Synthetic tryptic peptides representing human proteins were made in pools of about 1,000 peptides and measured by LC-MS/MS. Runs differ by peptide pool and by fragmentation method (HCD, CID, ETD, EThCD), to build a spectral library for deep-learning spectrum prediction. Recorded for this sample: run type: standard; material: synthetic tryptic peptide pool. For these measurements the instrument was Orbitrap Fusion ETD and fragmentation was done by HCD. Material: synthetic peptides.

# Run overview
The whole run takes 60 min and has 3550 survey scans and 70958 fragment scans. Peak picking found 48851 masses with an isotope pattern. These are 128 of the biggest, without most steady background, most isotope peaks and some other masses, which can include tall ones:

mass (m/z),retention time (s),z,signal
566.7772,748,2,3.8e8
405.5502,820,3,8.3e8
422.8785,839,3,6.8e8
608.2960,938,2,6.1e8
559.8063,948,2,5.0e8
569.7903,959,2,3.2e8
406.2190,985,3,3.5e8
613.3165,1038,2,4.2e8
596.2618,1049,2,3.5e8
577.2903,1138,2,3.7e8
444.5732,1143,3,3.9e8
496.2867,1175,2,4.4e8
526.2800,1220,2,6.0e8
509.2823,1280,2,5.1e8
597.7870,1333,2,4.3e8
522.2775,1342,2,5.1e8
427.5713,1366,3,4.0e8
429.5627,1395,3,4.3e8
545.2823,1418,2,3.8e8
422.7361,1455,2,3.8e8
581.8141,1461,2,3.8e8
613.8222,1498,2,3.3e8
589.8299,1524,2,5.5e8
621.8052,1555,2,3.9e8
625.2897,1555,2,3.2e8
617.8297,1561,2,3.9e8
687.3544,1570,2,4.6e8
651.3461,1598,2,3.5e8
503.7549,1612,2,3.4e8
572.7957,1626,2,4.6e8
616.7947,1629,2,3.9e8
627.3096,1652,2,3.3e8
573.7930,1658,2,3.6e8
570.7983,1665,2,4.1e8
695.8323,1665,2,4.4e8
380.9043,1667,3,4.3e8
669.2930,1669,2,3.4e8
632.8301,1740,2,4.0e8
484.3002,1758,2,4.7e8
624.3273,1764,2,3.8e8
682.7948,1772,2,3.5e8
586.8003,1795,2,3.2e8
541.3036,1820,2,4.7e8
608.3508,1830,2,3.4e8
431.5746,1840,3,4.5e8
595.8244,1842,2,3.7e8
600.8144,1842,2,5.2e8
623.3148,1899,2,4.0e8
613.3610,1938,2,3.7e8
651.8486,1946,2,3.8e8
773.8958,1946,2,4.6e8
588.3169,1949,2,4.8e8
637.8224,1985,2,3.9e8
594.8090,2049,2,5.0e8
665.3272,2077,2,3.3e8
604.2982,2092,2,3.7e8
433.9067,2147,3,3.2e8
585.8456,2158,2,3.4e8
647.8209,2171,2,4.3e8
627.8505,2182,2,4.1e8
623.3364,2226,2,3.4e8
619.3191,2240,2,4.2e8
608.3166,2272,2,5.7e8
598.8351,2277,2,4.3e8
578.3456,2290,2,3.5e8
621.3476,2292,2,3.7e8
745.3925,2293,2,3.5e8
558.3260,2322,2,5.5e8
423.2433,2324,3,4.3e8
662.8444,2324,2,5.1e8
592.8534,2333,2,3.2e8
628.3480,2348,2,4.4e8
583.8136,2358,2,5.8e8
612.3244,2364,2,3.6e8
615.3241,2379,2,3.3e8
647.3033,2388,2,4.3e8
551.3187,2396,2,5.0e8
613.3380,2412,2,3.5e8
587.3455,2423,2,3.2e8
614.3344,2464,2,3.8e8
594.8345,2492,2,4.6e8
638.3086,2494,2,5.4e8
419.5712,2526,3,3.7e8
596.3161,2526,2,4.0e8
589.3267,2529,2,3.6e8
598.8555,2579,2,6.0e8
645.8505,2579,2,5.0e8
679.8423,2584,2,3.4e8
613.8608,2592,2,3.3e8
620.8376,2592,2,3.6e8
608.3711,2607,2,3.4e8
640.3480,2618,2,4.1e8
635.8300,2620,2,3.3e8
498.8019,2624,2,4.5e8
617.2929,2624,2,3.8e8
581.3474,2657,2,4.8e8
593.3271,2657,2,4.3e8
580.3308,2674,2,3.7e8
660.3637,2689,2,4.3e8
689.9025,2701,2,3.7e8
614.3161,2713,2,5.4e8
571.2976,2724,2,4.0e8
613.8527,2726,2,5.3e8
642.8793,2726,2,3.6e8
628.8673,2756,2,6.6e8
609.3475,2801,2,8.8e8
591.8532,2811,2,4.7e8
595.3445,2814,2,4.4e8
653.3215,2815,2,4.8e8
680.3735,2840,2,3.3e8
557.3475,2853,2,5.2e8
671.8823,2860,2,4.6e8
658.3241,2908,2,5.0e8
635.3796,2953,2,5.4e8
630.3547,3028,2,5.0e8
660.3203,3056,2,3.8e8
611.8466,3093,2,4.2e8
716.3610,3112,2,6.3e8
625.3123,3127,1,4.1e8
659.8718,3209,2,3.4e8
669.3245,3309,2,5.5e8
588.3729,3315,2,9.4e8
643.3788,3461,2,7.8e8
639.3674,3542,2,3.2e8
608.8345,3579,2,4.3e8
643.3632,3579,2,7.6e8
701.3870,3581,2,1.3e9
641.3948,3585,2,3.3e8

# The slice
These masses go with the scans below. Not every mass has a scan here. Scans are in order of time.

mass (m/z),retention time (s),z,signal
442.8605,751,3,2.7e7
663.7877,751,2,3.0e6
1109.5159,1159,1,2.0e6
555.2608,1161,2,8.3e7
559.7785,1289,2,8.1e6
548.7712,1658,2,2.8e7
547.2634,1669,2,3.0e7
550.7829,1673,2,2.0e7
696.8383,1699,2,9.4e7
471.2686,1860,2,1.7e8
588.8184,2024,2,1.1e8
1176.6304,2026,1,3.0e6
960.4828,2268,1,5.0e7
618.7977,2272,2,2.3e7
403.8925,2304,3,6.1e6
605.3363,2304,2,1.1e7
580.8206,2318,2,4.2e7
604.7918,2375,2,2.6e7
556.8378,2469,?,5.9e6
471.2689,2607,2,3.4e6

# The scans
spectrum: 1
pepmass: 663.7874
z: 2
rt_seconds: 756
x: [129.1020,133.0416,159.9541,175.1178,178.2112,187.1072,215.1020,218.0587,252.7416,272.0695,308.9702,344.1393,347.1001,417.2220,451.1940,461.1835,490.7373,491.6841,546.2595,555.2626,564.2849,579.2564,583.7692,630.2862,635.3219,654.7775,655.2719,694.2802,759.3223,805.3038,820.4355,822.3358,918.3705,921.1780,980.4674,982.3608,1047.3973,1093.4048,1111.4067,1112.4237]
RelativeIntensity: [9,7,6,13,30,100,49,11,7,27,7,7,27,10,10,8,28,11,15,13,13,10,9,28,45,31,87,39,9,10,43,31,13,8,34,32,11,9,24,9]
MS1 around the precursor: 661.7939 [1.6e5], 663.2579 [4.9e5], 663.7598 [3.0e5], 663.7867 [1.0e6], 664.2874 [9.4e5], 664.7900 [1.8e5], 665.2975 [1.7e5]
Match: C(cam)GEC(cam)GKAFNQR
Posterior probability: 0.99
Close rivals: nothing close
Fragment assignments: 175.1178 is y1, 417.2220 is y3, 564.2849 is y4, 635.3219 is y5, 820.4355 is y7, 980.4674 is y8, 490.7373 is y8++, 555.2626 is y9++, 583.7692 is y10++, 218.0587 is b2, 347.1001 is b3, 133.0416 is a1, 654.7775 is precursor-H2O++, 655.2719 is precursor-NH3++

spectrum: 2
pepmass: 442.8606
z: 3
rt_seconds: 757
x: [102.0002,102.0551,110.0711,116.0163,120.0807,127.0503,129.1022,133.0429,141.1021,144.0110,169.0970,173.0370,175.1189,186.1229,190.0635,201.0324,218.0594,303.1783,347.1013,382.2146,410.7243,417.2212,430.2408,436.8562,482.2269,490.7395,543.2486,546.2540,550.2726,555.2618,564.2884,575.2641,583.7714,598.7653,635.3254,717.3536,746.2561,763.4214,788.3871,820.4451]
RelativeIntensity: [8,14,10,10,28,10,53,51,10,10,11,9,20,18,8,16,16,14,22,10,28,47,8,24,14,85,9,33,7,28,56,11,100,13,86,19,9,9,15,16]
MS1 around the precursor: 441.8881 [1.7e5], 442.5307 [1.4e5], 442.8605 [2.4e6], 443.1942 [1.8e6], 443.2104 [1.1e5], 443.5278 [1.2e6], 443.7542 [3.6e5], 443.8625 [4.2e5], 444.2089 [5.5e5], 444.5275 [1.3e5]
Same neutral mass as scan 1, at another charge and at about the same time. Recurring here: scan 1's y1, y3, y4, y5, y7, y8++, y9++ and y10++.
Match: C(cam)GEC(cam)GKAFNQR
Posterior probability: 0.99
Close rivals: nothing close
Fragment assignments: 175.1189 is y1, 303.1783 is y2, 417.2212 is y3, 564.2884 is y4, 635.3254 is y5, 763.4214 is y6, 382.2146 is y6++, 820.4451 is y7, 410.7243 is y7++, 490.7395 is y8++, 555.2618 is y9++, 583.7714 is y10++, 218.0594 is b2, 347.1013 is b3, 482.2269 is y8-NH3++, 546.2540 is y9-H2O++, 575.2641 is y10-NH3++, 746.2561 is b7-NH3, 133.0429 is a1, 190.0635 is a2, 436.8562 is precursor-H2O+++, 186.1229 is int. GK, 102.0551 is imm E, 120.0807 is imm F

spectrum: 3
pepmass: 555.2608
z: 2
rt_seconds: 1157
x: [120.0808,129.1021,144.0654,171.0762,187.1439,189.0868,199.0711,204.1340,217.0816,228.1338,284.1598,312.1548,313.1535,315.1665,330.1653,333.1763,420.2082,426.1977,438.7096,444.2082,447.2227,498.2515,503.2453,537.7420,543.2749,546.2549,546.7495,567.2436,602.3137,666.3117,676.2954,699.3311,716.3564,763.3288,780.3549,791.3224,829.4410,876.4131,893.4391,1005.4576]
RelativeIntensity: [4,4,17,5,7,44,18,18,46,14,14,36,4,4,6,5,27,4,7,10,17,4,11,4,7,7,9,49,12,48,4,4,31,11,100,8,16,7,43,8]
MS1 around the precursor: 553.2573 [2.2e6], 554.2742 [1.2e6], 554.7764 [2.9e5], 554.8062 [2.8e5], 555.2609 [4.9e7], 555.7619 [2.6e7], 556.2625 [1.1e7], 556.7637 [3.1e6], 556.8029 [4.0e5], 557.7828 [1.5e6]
Match: DTLNVM(ox)SEGK
Posterior probability: 0.99
Close rivals: nothing close
Fragment assignments: 204.1340 is y2, 333.1763 is y3, 420.2082 is y4, 567.2436 is y5, 666.3117 is y6, 780.3549 is y7, 893.4391 is y8, 447.2227 is y8++, 217.0816 is b2, 330.1653 is b3, 444.2082 is b4, 543.2749 is b5, 129.1021 is y1-H2O, 315.1665 is y3-H2O, 503.2453 is y5-CH4SO, 602.3137 is y6-CH4SO, 716.3564 is y7-CH4SO, 763.3288 is y7-NH3, 829.4410 is y8-CH4SO, 876.4131 is y8-NH3, 438.7096 is y8-NH3++, 199.0711 is b2-H2O, 312.1548 is b3-H2O, 426.1977 is b4-H2O, 189.0868 is a2, 546.2549 is precursor-H2O++, 546.7495 is precursor-NH3++, 228.1338 is int. LN, 313.1535 is b3-H2O iso1

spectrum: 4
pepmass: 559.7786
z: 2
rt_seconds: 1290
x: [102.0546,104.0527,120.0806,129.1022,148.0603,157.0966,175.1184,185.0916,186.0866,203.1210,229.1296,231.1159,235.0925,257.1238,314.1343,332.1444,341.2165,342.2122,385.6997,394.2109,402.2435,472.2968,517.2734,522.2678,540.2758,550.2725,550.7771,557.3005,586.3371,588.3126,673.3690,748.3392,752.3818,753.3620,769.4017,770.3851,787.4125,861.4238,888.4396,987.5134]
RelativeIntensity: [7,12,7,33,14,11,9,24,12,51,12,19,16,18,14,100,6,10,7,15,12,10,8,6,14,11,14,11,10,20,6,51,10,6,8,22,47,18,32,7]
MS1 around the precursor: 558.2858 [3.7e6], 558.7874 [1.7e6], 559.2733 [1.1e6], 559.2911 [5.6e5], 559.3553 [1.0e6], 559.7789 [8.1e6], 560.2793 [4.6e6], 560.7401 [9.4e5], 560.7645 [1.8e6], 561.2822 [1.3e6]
Match: MVKLNSNPSE
Posterior probability: 0.99
Close rivals: nothing close
Fragment assignments: 148.0603 is y1, 235.0925 is y2, 332.1444 is y3, 888.4396 is y8, 987.5134 is y9, 231.1159 is b2, 472.2968 is b4, 586.3371 is b5, 673.3690 is b6, 787.4125 is b7, 394.2109 is b7++, 314.1343 is y3-H2O, 769.4017 is b7-H2O, 770.3851 is b7-NH3, 385.6997 is b7-NH3++, 203.1210 is a2, 550.7771 is precursor-H2O++, 157.0966 is int. PS-CO, 185.0916 is int. PS, 102.0546 is imm E, 104.0527 is imm M

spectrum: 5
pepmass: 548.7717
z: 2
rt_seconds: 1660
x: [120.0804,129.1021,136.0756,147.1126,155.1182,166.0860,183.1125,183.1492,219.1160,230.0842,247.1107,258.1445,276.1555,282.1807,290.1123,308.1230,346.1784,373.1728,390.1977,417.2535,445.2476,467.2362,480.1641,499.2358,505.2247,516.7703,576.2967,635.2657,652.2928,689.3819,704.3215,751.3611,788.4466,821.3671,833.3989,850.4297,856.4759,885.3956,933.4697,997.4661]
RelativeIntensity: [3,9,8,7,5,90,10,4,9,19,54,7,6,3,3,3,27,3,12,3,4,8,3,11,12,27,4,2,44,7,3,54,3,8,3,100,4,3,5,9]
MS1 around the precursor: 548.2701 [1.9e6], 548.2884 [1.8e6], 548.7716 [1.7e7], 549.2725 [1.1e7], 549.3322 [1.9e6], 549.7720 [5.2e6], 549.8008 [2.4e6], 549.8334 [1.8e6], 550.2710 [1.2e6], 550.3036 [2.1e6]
Match: VM(ox)VVFDNEK
Posterior probability: 0.99
Close rivals: nothing close
Fragment assignments: 147.1126 is y1, 276.1555 is y2, 390.1977 is y3, 505.2247 is y4, 652.2928 is y5, 751.3611 is y6, 850.4297 is y7, 997.4661 is y8, 499.2358 is y8++, 247.1107 is b2, 346.1784 is b3, 445.2476 is b4, 129.1021 is y1-H2O, 258.1445 is y2-H2O, 373.1728 is y3-NH3, 635.2657 is y5-NH3, 833.3989 is y7-NH3, 933.4697 is y8-CH4SO, 467.2362 is y8-CH4SO++, 183.1125 is b2-CH4SO, 282.1807 is b3-CH4SO, 219.1160 is a2, 417.2535 is a4, 516.7703 is precursor-CH4SO++, 120.0804 is imm F

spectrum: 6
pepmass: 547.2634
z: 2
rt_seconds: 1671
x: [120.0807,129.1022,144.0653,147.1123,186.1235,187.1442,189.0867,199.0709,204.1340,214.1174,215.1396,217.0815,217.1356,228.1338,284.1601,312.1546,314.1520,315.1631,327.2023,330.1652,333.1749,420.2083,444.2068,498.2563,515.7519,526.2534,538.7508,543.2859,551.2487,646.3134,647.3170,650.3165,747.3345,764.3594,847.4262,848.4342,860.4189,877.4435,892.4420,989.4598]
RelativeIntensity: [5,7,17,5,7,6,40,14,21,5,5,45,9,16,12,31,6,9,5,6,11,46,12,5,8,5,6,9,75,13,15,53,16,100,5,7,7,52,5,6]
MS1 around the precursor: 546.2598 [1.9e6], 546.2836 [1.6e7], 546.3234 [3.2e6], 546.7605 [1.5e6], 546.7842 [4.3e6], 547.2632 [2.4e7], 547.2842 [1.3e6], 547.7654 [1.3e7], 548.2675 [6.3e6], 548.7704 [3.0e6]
Compared with scan 3, the neutral mass is about 15.99 Da lighter. Recurring here: that scan's b2, b3, b4, y2, y3 and y4. Shifted by that mass: scan 3's y5 to 551.2487, y6 to 650.3165, y7 to 764.3594, y8 to 877.4435.
Match: DTLNVMSEGK
Posterior probability: 0.99
Close rivals: nothing close
Fragment assignments: 147.1123 is y1, 204.1340 is y2, 333.1749 is y3, 420.2083 is y4, 551.2487 is y5, 650.3165 is y6, 764.3594 is y7, 877.4435 is y8, 217.0815 is b2, 330.1652 is b3, 444.2068 is b4, 129.1022 is y1-H2O, 186.1235 is y2-H2O, 315.1631 is y3-H2O, 747.3345 is y7-NH3, 860.4189 is y8-NH3, 199.0709 is b2-H2O, 312.1546 is b3-H2O, 526.2534 is b5-NH3, 189.0867 is a2, 538.7508 is precursor-NH3++, 187.1442 is int. TL-CO, 214.1174 is int. NV, 215.1396 is int. TL, 228.1338 is int. LN, 327.2023 is int. LNV

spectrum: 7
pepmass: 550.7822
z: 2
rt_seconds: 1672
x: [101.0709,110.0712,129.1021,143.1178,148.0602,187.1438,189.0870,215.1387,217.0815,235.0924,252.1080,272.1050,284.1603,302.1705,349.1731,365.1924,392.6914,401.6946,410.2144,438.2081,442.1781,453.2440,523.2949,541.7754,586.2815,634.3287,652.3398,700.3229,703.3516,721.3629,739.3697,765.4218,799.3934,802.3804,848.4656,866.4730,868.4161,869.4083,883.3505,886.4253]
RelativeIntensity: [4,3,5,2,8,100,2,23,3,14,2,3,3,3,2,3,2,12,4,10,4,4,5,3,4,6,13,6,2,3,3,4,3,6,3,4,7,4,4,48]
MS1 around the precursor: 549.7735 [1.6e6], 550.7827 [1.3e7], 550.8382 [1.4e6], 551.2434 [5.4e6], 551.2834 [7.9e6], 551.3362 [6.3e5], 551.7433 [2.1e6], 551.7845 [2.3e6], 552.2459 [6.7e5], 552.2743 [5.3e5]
Match: TLSVNHLTSE
Posterior probability: 0.99
Close rivals: nothing close
Fragment assignments: 148.0602 is y1, 235.0924 is y2, 586.2815 is y5, 700.3229 is y6, 799.3934 is y7, 886.4253 is y8, 215.1387 is b2, 302.1705 is b3, 652.3398 is b6, 765.4218 is b7, 866.4730 is b8, 217.0815 is y2-H2O, 868.4161 is y8-H2O, 284.1603 is b3-H2O, 634.3287 is b6-H2O, 848.4656 is b8-H2O, 187.1438 is a2, 541.7754 is precursor-H2O++, 189.0870 is int. TS, 252.1080 is int. NH, 365.1924 is int. NHL, 438.2081 is int. SVNH, 110.0712 is imm H, 869.4083 is y8-H2O iso1

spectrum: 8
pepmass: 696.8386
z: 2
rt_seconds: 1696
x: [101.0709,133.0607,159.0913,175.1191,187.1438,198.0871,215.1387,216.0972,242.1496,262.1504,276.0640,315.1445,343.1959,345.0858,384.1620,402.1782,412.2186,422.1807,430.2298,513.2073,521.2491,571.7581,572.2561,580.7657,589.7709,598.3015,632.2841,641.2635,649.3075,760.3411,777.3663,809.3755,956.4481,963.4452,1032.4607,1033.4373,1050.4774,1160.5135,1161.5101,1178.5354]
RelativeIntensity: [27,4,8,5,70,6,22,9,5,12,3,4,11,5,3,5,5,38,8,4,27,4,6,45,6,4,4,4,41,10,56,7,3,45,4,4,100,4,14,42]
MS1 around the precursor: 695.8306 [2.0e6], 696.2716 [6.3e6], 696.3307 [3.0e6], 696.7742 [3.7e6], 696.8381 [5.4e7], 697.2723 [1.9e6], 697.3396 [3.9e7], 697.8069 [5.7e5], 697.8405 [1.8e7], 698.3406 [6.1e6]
Match: TLQSWQQVC(cam)SR
Posterior probability: 0.99
Close rivals: nothing close
Fragment assignments: 175.1191 is y1, 262.1504 is y2, 422.1807 is y3, 521.2491 is y4, 649.3075 is y5, 777.3663 is y6, 963.4452 is y7, 1050.4774 is y8, 1178.5354 is y9, 589.7709 is y9++, 215.1387 is b2, 343.1959 is b3, 430.2298 is b4, 632.2841 is y5-NH3, 760.3411 is y6-NH3, 1032.4607 is y8-H2O, 1161.5101 is y9-NH3, 580.7657 is y9-H2O++, 412.2186 is b4-H2O, 598.3015 is b5-H2O, 187.1438 is a2, 198.0871 is int. QS-H2O, 216.0972 is int. QS, 242.1496 is int. LQ, 315.1445 is int. WQ, 384.1620 is int. QSW-H2O, 402.1782 is int. QSW, 101.0709 is imm Q, 159.0913 is imm W

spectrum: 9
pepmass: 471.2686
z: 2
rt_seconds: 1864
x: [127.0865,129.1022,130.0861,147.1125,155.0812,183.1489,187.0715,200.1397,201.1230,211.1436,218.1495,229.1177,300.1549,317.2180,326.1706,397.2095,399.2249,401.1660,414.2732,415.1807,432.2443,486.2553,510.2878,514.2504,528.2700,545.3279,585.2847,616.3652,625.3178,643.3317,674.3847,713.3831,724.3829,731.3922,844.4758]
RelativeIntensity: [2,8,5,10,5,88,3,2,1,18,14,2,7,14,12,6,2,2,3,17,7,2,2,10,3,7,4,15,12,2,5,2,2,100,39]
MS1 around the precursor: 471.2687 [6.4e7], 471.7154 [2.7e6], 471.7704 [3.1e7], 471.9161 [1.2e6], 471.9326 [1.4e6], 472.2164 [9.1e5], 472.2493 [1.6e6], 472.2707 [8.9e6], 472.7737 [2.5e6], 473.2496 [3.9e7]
Match: PIDALDVAK
Posterior probability: 0.99
Close rivals: nothing close
Fragment assignments: 147.1125 is y1, 218.1495 is y2, 317.2180 is y3, 432.2443 is y4, 545.3279 is y5, 616.3652 is y6, 731.3922 is y7, 844.4758 is y8, 211.1436 is b2, 326.1706 is b3, 397.2095 is b4, 510.2878 is b5, 625.3178 is b6, 724.3829 is b7, 129.1022 is y1-H2O, 130.0861 is y1-NH3, 200.1397 is y2-H2O, 201.1230 is y2-NH3, 713.3831 is y7-H2O, 183.1489 is a2, 187.0715 is int. DA, 229.1177 is int. ID, 300.1549 is int. IDA, 399.2249 is int. ALDV, 415.1807 is int. DALD

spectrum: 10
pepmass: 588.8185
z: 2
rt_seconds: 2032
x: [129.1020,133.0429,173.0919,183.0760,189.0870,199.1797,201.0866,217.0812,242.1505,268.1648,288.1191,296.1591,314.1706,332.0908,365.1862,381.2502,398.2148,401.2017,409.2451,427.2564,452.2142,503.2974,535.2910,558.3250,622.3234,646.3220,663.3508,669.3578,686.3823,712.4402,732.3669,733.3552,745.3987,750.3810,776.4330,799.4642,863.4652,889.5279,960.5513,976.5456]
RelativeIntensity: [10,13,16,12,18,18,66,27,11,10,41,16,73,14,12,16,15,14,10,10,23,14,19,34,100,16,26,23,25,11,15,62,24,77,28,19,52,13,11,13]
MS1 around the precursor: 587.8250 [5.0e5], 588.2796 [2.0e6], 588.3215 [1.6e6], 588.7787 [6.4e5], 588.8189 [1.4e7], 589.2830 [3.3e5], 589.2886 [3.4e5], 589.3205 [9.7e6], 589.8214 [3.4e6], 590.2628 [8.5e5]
Match: EALIQGLSM(ox)AK
Posterior probability: 0.99
Close rivals: nothing close
Fragment assignments: 365.1862 is y3, 452.2142 is y4, 622.3234 is y6, 750.3810 is y7, 863.4652 is y8, 976.5456 is y9, 201.0866 is b2, 314.1706 is b3, 427.2564 is b4, 129.1020 is y1-H2O, 558.3250 is y6-CH4SO, 686.3823 is y7-CH4SO, 732.3669 is y7-H2O, 733.3552 is y7-NH3, 799.4642 is y8-CH4SO, 183.0760 is b2-H2O, 296.1591 is b3-H2O, 409.2451 is b4-H2O, 173.0919 is a2, 242.1505 is int. IQ

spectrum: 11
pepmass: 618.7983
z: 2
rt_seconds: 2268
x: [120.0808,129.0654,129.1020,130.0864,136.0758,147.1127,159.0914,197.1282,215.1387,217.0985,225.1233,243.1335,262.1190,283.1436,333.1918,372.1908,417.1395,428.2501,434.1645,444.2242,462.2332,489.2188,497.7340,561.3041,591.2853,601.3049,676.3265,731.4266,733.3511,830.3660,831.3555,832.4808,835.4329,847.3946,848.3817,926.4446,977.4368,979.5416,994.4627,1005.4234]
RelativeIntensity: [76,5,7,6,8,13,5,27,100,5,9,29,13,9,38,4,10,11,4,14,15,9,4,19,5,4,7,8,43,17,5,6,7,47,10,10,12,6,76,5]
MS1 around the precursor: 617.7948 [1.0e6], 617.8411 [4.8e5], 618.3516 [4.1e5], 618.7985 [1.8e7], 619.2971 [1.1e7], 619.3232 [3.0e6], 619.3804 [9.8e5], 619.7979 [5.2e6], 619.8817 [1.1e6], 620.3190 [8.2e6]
Match: EIFNGDVEWK
Posterior probability: 0.99
Close rivals: nothing close
Fragment assignments: 147.1127 is y1, 333.1918 is y2, 462.2332 is y3, 561.3041 is y4, 676.3265 is y5, 733.3511 is y6, 847.3946 is y7, 994.4627 is y8, 497.7340 is y8++, 243.1335 is b2, 129.1020 is y1-H2O, 130.0864 is y1-NH3, 444.2242 is y3-H2O, 830.3660 is y7-NH3, 977.4368 is y8-NH3, 489.2188 is y8-NH3++, 225.1233 is b2-H2O, 372.1908 is b3-H2O, 215.1387 is a2, 262.1190 is int. FN, 434.1645 is int. FNGD, 120.0808 is imm F, 159.0914 is imm W, 831.3555 is y7-NH3 iso1

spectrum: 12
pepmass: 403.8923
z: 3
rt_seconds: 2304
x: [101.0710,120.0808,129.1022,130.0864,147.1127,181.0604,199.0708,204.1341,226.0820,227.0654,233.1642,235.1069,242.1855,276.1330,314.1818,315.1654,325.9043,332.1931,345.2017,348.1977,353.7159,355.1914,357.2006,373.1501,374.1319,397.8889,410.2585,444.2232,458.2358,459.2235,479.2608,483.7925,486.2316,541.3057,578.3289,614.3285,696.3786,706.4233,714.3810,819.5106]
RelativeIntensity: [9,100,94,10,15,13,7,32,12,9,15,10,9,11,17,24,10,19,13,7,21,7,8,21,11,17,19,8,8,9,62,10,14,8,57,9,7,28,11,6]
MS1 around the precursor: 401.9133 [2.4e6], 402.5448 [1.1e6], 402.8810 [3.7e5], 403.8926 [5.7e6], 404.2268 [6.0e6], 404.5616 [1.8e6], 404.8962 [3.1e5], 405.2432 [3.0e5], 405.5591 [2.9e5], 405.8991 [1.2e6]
Match: QDFLKVFQGK
Posterior probability: 0.99
Close rivals: nothing close
Fragment assignments: 147.1127 is y1, 204.1341 is y2, 332.1931 is y3, 479.2608 is y4, 578.3289 is y5, 706.4233 is y6, 353.7159 is y6++, 819.5106 is y7, 410.2585 is y7++, 483.7925 is y8++, 541.3057 is y9++, 129.1022 is y1-H2O, 130.0864 is y1-NH3, 314.1818 is y3-H2O, 315.1654 is y3-NH3, 345.2017 is y6-NH3++, 226.0820 is b2-H2O, 227.0654 is b2-NH3, 373.1501 is b3-H2O, 374.1319 is b3-NH3, 486.2316 is b4-H2O, 614.3285 is b5-H2O, 714.3810 is b6-NH3, 357.2006 is b6-H2O++, 101.0710 is a1, 397.8889 is precursor-H2O+++, 242.1855 is int. LK, 276.1330 is int. FQ, 120.0808 is imm F

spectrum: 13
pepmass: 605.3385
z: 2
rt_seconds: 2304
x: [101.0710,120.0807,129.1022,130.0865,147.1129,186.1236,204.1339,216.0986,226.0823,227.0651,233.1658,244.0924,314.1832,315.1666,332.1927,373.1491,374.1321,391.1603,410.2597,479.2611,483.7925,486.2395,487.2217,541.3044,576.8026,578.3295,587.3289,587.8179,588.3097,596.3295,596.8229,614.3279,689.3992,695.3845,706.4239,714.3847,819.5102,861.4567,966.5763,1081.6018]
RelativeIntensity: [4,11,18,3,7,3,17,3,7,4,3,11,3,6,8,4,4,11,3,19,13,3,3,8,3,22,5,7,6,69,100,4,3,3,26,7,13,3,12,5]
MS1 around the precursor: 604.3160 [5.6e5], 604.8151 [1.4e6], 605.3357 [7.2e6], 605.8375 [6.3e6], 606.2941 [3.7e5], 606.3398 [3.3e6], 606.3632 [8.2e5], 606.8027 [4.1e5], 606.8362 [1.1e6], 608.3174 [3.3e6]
Same neutral mass as scan 12, at another charge and at about the same time. Shared peaks include scan 12's y3, y4, y5, y6, y7, y7++, y8++ and y9++.
Match: QDFLKVFQGK
Posterior probability: 0.90
Close rivals: nothing close
Fragment assignments: 147.1129 is y1, 204.1339 is y2, 332.1927 is y3, 479.2611 is y4, 578.3295 is y5, 706.4239 is y6, 819.5102 is y7, 410.2597 is y7++, 966.5763 is y8, 483.7925 is y8++, 1081.6018 is y9, 541.3044 is y9++, 244.0924 is b2, 391.1603 is b3, 129.1022 is y1-H2O, 130.0865 is y1-NH3, 186.1236 is y2-H2O, 314.1832 is y3-H2O, 315.1666 is y3-NH3, 689.3992 is y6-NH3, 226.0823 is b2-H2O, 227.0651 is b2-NH3, 373.1491 is b3-H2O, 374.1321 is b3-NH3, 486.2395 is b4-H2O, 487.2217 is b4-NH3, 614.3279 is b5-H2O, 714.3847 is b6-NH3, 861.4567 is b7-NH3, 101.0710 is a1, 216.0986 is a2, 596.3295 is precursor-H2O++, 596.8229 is precursor-NH3++, 120.0807 is imm F

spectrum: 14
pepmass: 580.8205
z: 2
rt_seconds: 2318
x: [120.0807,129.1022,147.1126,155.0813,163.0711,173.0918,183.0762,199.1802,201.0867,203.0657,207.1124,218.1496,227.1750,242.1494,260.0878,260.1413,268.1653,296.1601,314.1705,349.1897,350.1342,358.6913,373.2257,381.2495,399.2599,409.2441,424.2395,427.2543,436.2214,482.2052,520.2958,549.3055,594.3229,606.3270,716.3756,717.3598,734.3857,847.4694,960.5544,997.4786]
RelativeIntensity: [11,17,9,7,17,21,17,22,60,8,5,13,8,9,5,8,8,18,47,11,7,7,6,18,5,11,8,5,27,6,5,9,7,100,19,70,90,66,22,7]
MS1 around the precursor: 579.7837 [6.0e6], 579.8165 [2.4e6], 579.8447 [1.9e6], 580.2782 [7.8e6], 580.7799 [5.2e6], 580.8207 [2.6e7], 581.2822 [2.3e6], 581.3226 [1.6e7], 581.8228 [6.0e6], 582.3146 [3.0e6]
Compared with scan 10, this peptide measures about 16.00 Da lighter. Recurring here: that scan's b2, b3 and b4. Moved by the same mass: scan 10's y3 to 349.1897, y4 to 436.2214, y6 to 606.3270, y7 to 734.3857, y8 to 847.4694.
Match: EALIQGLSMAK
Posterior probability: 0.99
Close rivals: nothing close
Fragment assignments: 147.1126 is y1, 218.1496 is y2, 349.1897 is y3, 436.2214 is y4, 549.3055 is y5, 606.3270 is y6, 734.3857 is y7, 847.4694 is y8, 424.2395 is y8++, 960.5544 is y9, 201.0867 is b2, 314.1705 is b3, 427.2543 is b4, 129.1022 is y1-H2O, 716.3756 is y7-H2O, 717.3598 is y7-NH3, 358.6913 is y7-H2O++, 183.0762 is b2-H2O, 296.1601 is b3-H2O, 409.2441 is b4-H2O, 594.3229 is b6-H2O, 173.0918 is a2, 399.2599 is a4, 199.1802 is int. LI-CO, 227.1750 is int. LI, 242.1494 is int. IQ

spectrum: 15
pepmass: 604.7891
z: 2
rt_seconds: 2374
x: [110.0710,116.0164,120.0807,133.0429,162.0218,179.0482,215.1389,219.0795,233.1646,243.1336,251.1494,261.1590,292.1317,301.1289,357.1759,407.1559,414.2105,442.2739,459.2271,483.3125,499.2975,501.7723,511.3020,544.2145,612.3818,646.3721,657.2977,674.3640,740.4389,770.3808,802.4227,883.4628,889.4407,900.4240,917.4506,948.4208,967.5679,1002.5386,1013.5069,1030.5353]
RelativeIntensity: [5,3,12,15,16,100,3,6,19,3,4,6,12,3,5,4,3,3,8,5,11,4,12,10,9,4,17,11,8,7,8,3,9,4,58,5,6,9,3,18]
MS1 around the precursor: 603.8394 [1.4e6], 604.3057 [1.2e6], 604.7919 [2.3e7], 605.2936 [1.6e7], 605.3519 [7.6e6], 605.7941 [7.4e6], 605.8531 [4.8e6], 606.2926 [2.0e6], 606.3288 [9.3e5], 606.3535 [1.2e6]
Match: FILHYQDLC(cam)
Posterior probability: 0.90
Close rivals: nothing close
Fragment assignments: 179.0482 is y1, 292.1317 is y2, 407.1559 is y3, 948.4208 is y7, 261.1590 is b2, 511.3020 is b4, 674.3640 is b5, 802.4227 is b6, 917.4506 is b7, 459.2271 is b7++, 1030.5353 is b8, 900.4240 is b7-NH3, 1013.5069 is b8-NH3, 233.1646 is a2, 483.3125 is a4, 646.3721 is a5, 1002.5386 is a8, 251.1494 is int. LH, 301.1289 is int. HY, 357.1759 is int. QDL, 414.2105 is int. LHY, 544.2145 is int. HYQD, 110.0710 is imm H, 120.0807 is imm F, 133.0429 is imm C(cam)

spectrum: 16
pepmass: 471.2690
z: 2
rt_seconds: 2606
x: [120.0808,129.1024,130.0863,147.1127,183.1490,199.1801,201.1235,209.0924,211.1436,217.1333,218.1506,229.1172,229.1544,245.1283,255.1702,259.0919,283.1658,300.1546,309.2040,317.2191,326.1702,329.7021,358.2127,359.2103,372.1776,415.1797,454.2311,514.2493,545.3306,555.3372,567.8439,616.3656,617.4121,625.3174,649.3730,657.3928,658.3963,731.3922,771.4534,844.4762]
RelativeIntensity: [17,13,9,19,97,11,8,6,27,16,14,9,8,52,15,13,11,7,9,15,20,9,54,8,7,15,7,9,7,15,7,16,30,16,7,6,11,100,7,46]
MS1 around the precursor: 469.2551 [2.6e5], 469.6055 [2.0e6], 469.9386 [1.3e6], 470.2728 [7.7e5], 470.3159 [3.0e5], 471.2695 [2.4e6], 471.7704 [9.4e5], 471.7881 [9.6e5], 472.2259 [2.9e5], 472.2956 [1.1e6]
The same precursor as scan 9, but 12 min later. Recurring here: scan 9's b6, y1, y2, y3, y5, y6, y7 and y8.
Match: PIDALDVAK
Posterior probability: 0.99
Close rivals: nothing close
Fragment assignments: 147.1127 is y1, 218.1506 is y2, 317.2191 is y3, 545.3306 is y5, 616.3656 is y6, 731.3922 is y7, 844.4762 is y8, 211.1436 is b2, 326.1702 is b3, 625.3174 is b6, 129.1024 is y1-H2O, 130.0863 is y1-NH3, 201.1235 is y2-NH3, 183.1490 is a2, 229.1172 is int. ID, 300.1546 is int. IDA, 415.1797 is int. DALD

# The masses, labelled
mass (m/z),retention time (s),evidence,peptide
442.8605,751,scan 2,C(cam)GEC(cam)GKAFNQR
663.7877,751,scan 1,C(cam)GEC(cam)GKAFNQR
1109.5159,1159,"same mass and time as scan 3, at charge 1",DTLNVM(ox)SEGK
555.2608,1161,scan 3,DTLNVM(ox)SEGK
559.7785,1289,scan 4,MVKLNSNPSE
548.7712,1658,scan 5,VM(ox)VVFDNEK
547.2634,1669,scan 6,DTLNVMSEGK
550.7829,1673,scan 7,TLSVNHLTSE
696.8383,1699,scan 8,TLQSWQQVC(cam)SR
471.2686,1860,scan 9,PIDALDVAK
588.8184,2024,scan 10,EALIQGLSM(ox)AK
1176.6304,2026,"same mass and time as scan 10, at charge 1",EALIQGLSM(ox)AK
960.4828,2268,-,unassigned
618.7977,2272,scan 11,EIFNGDVEWK
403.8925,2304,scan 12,QDFLKVFQGK
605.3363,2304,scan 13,QDFLKVFQGK
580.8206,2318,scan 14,EALIQGLSMAK
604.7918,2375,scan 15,FILHYQDLC(cam)
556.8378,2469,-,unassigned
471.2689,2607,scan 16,PIDALDVAK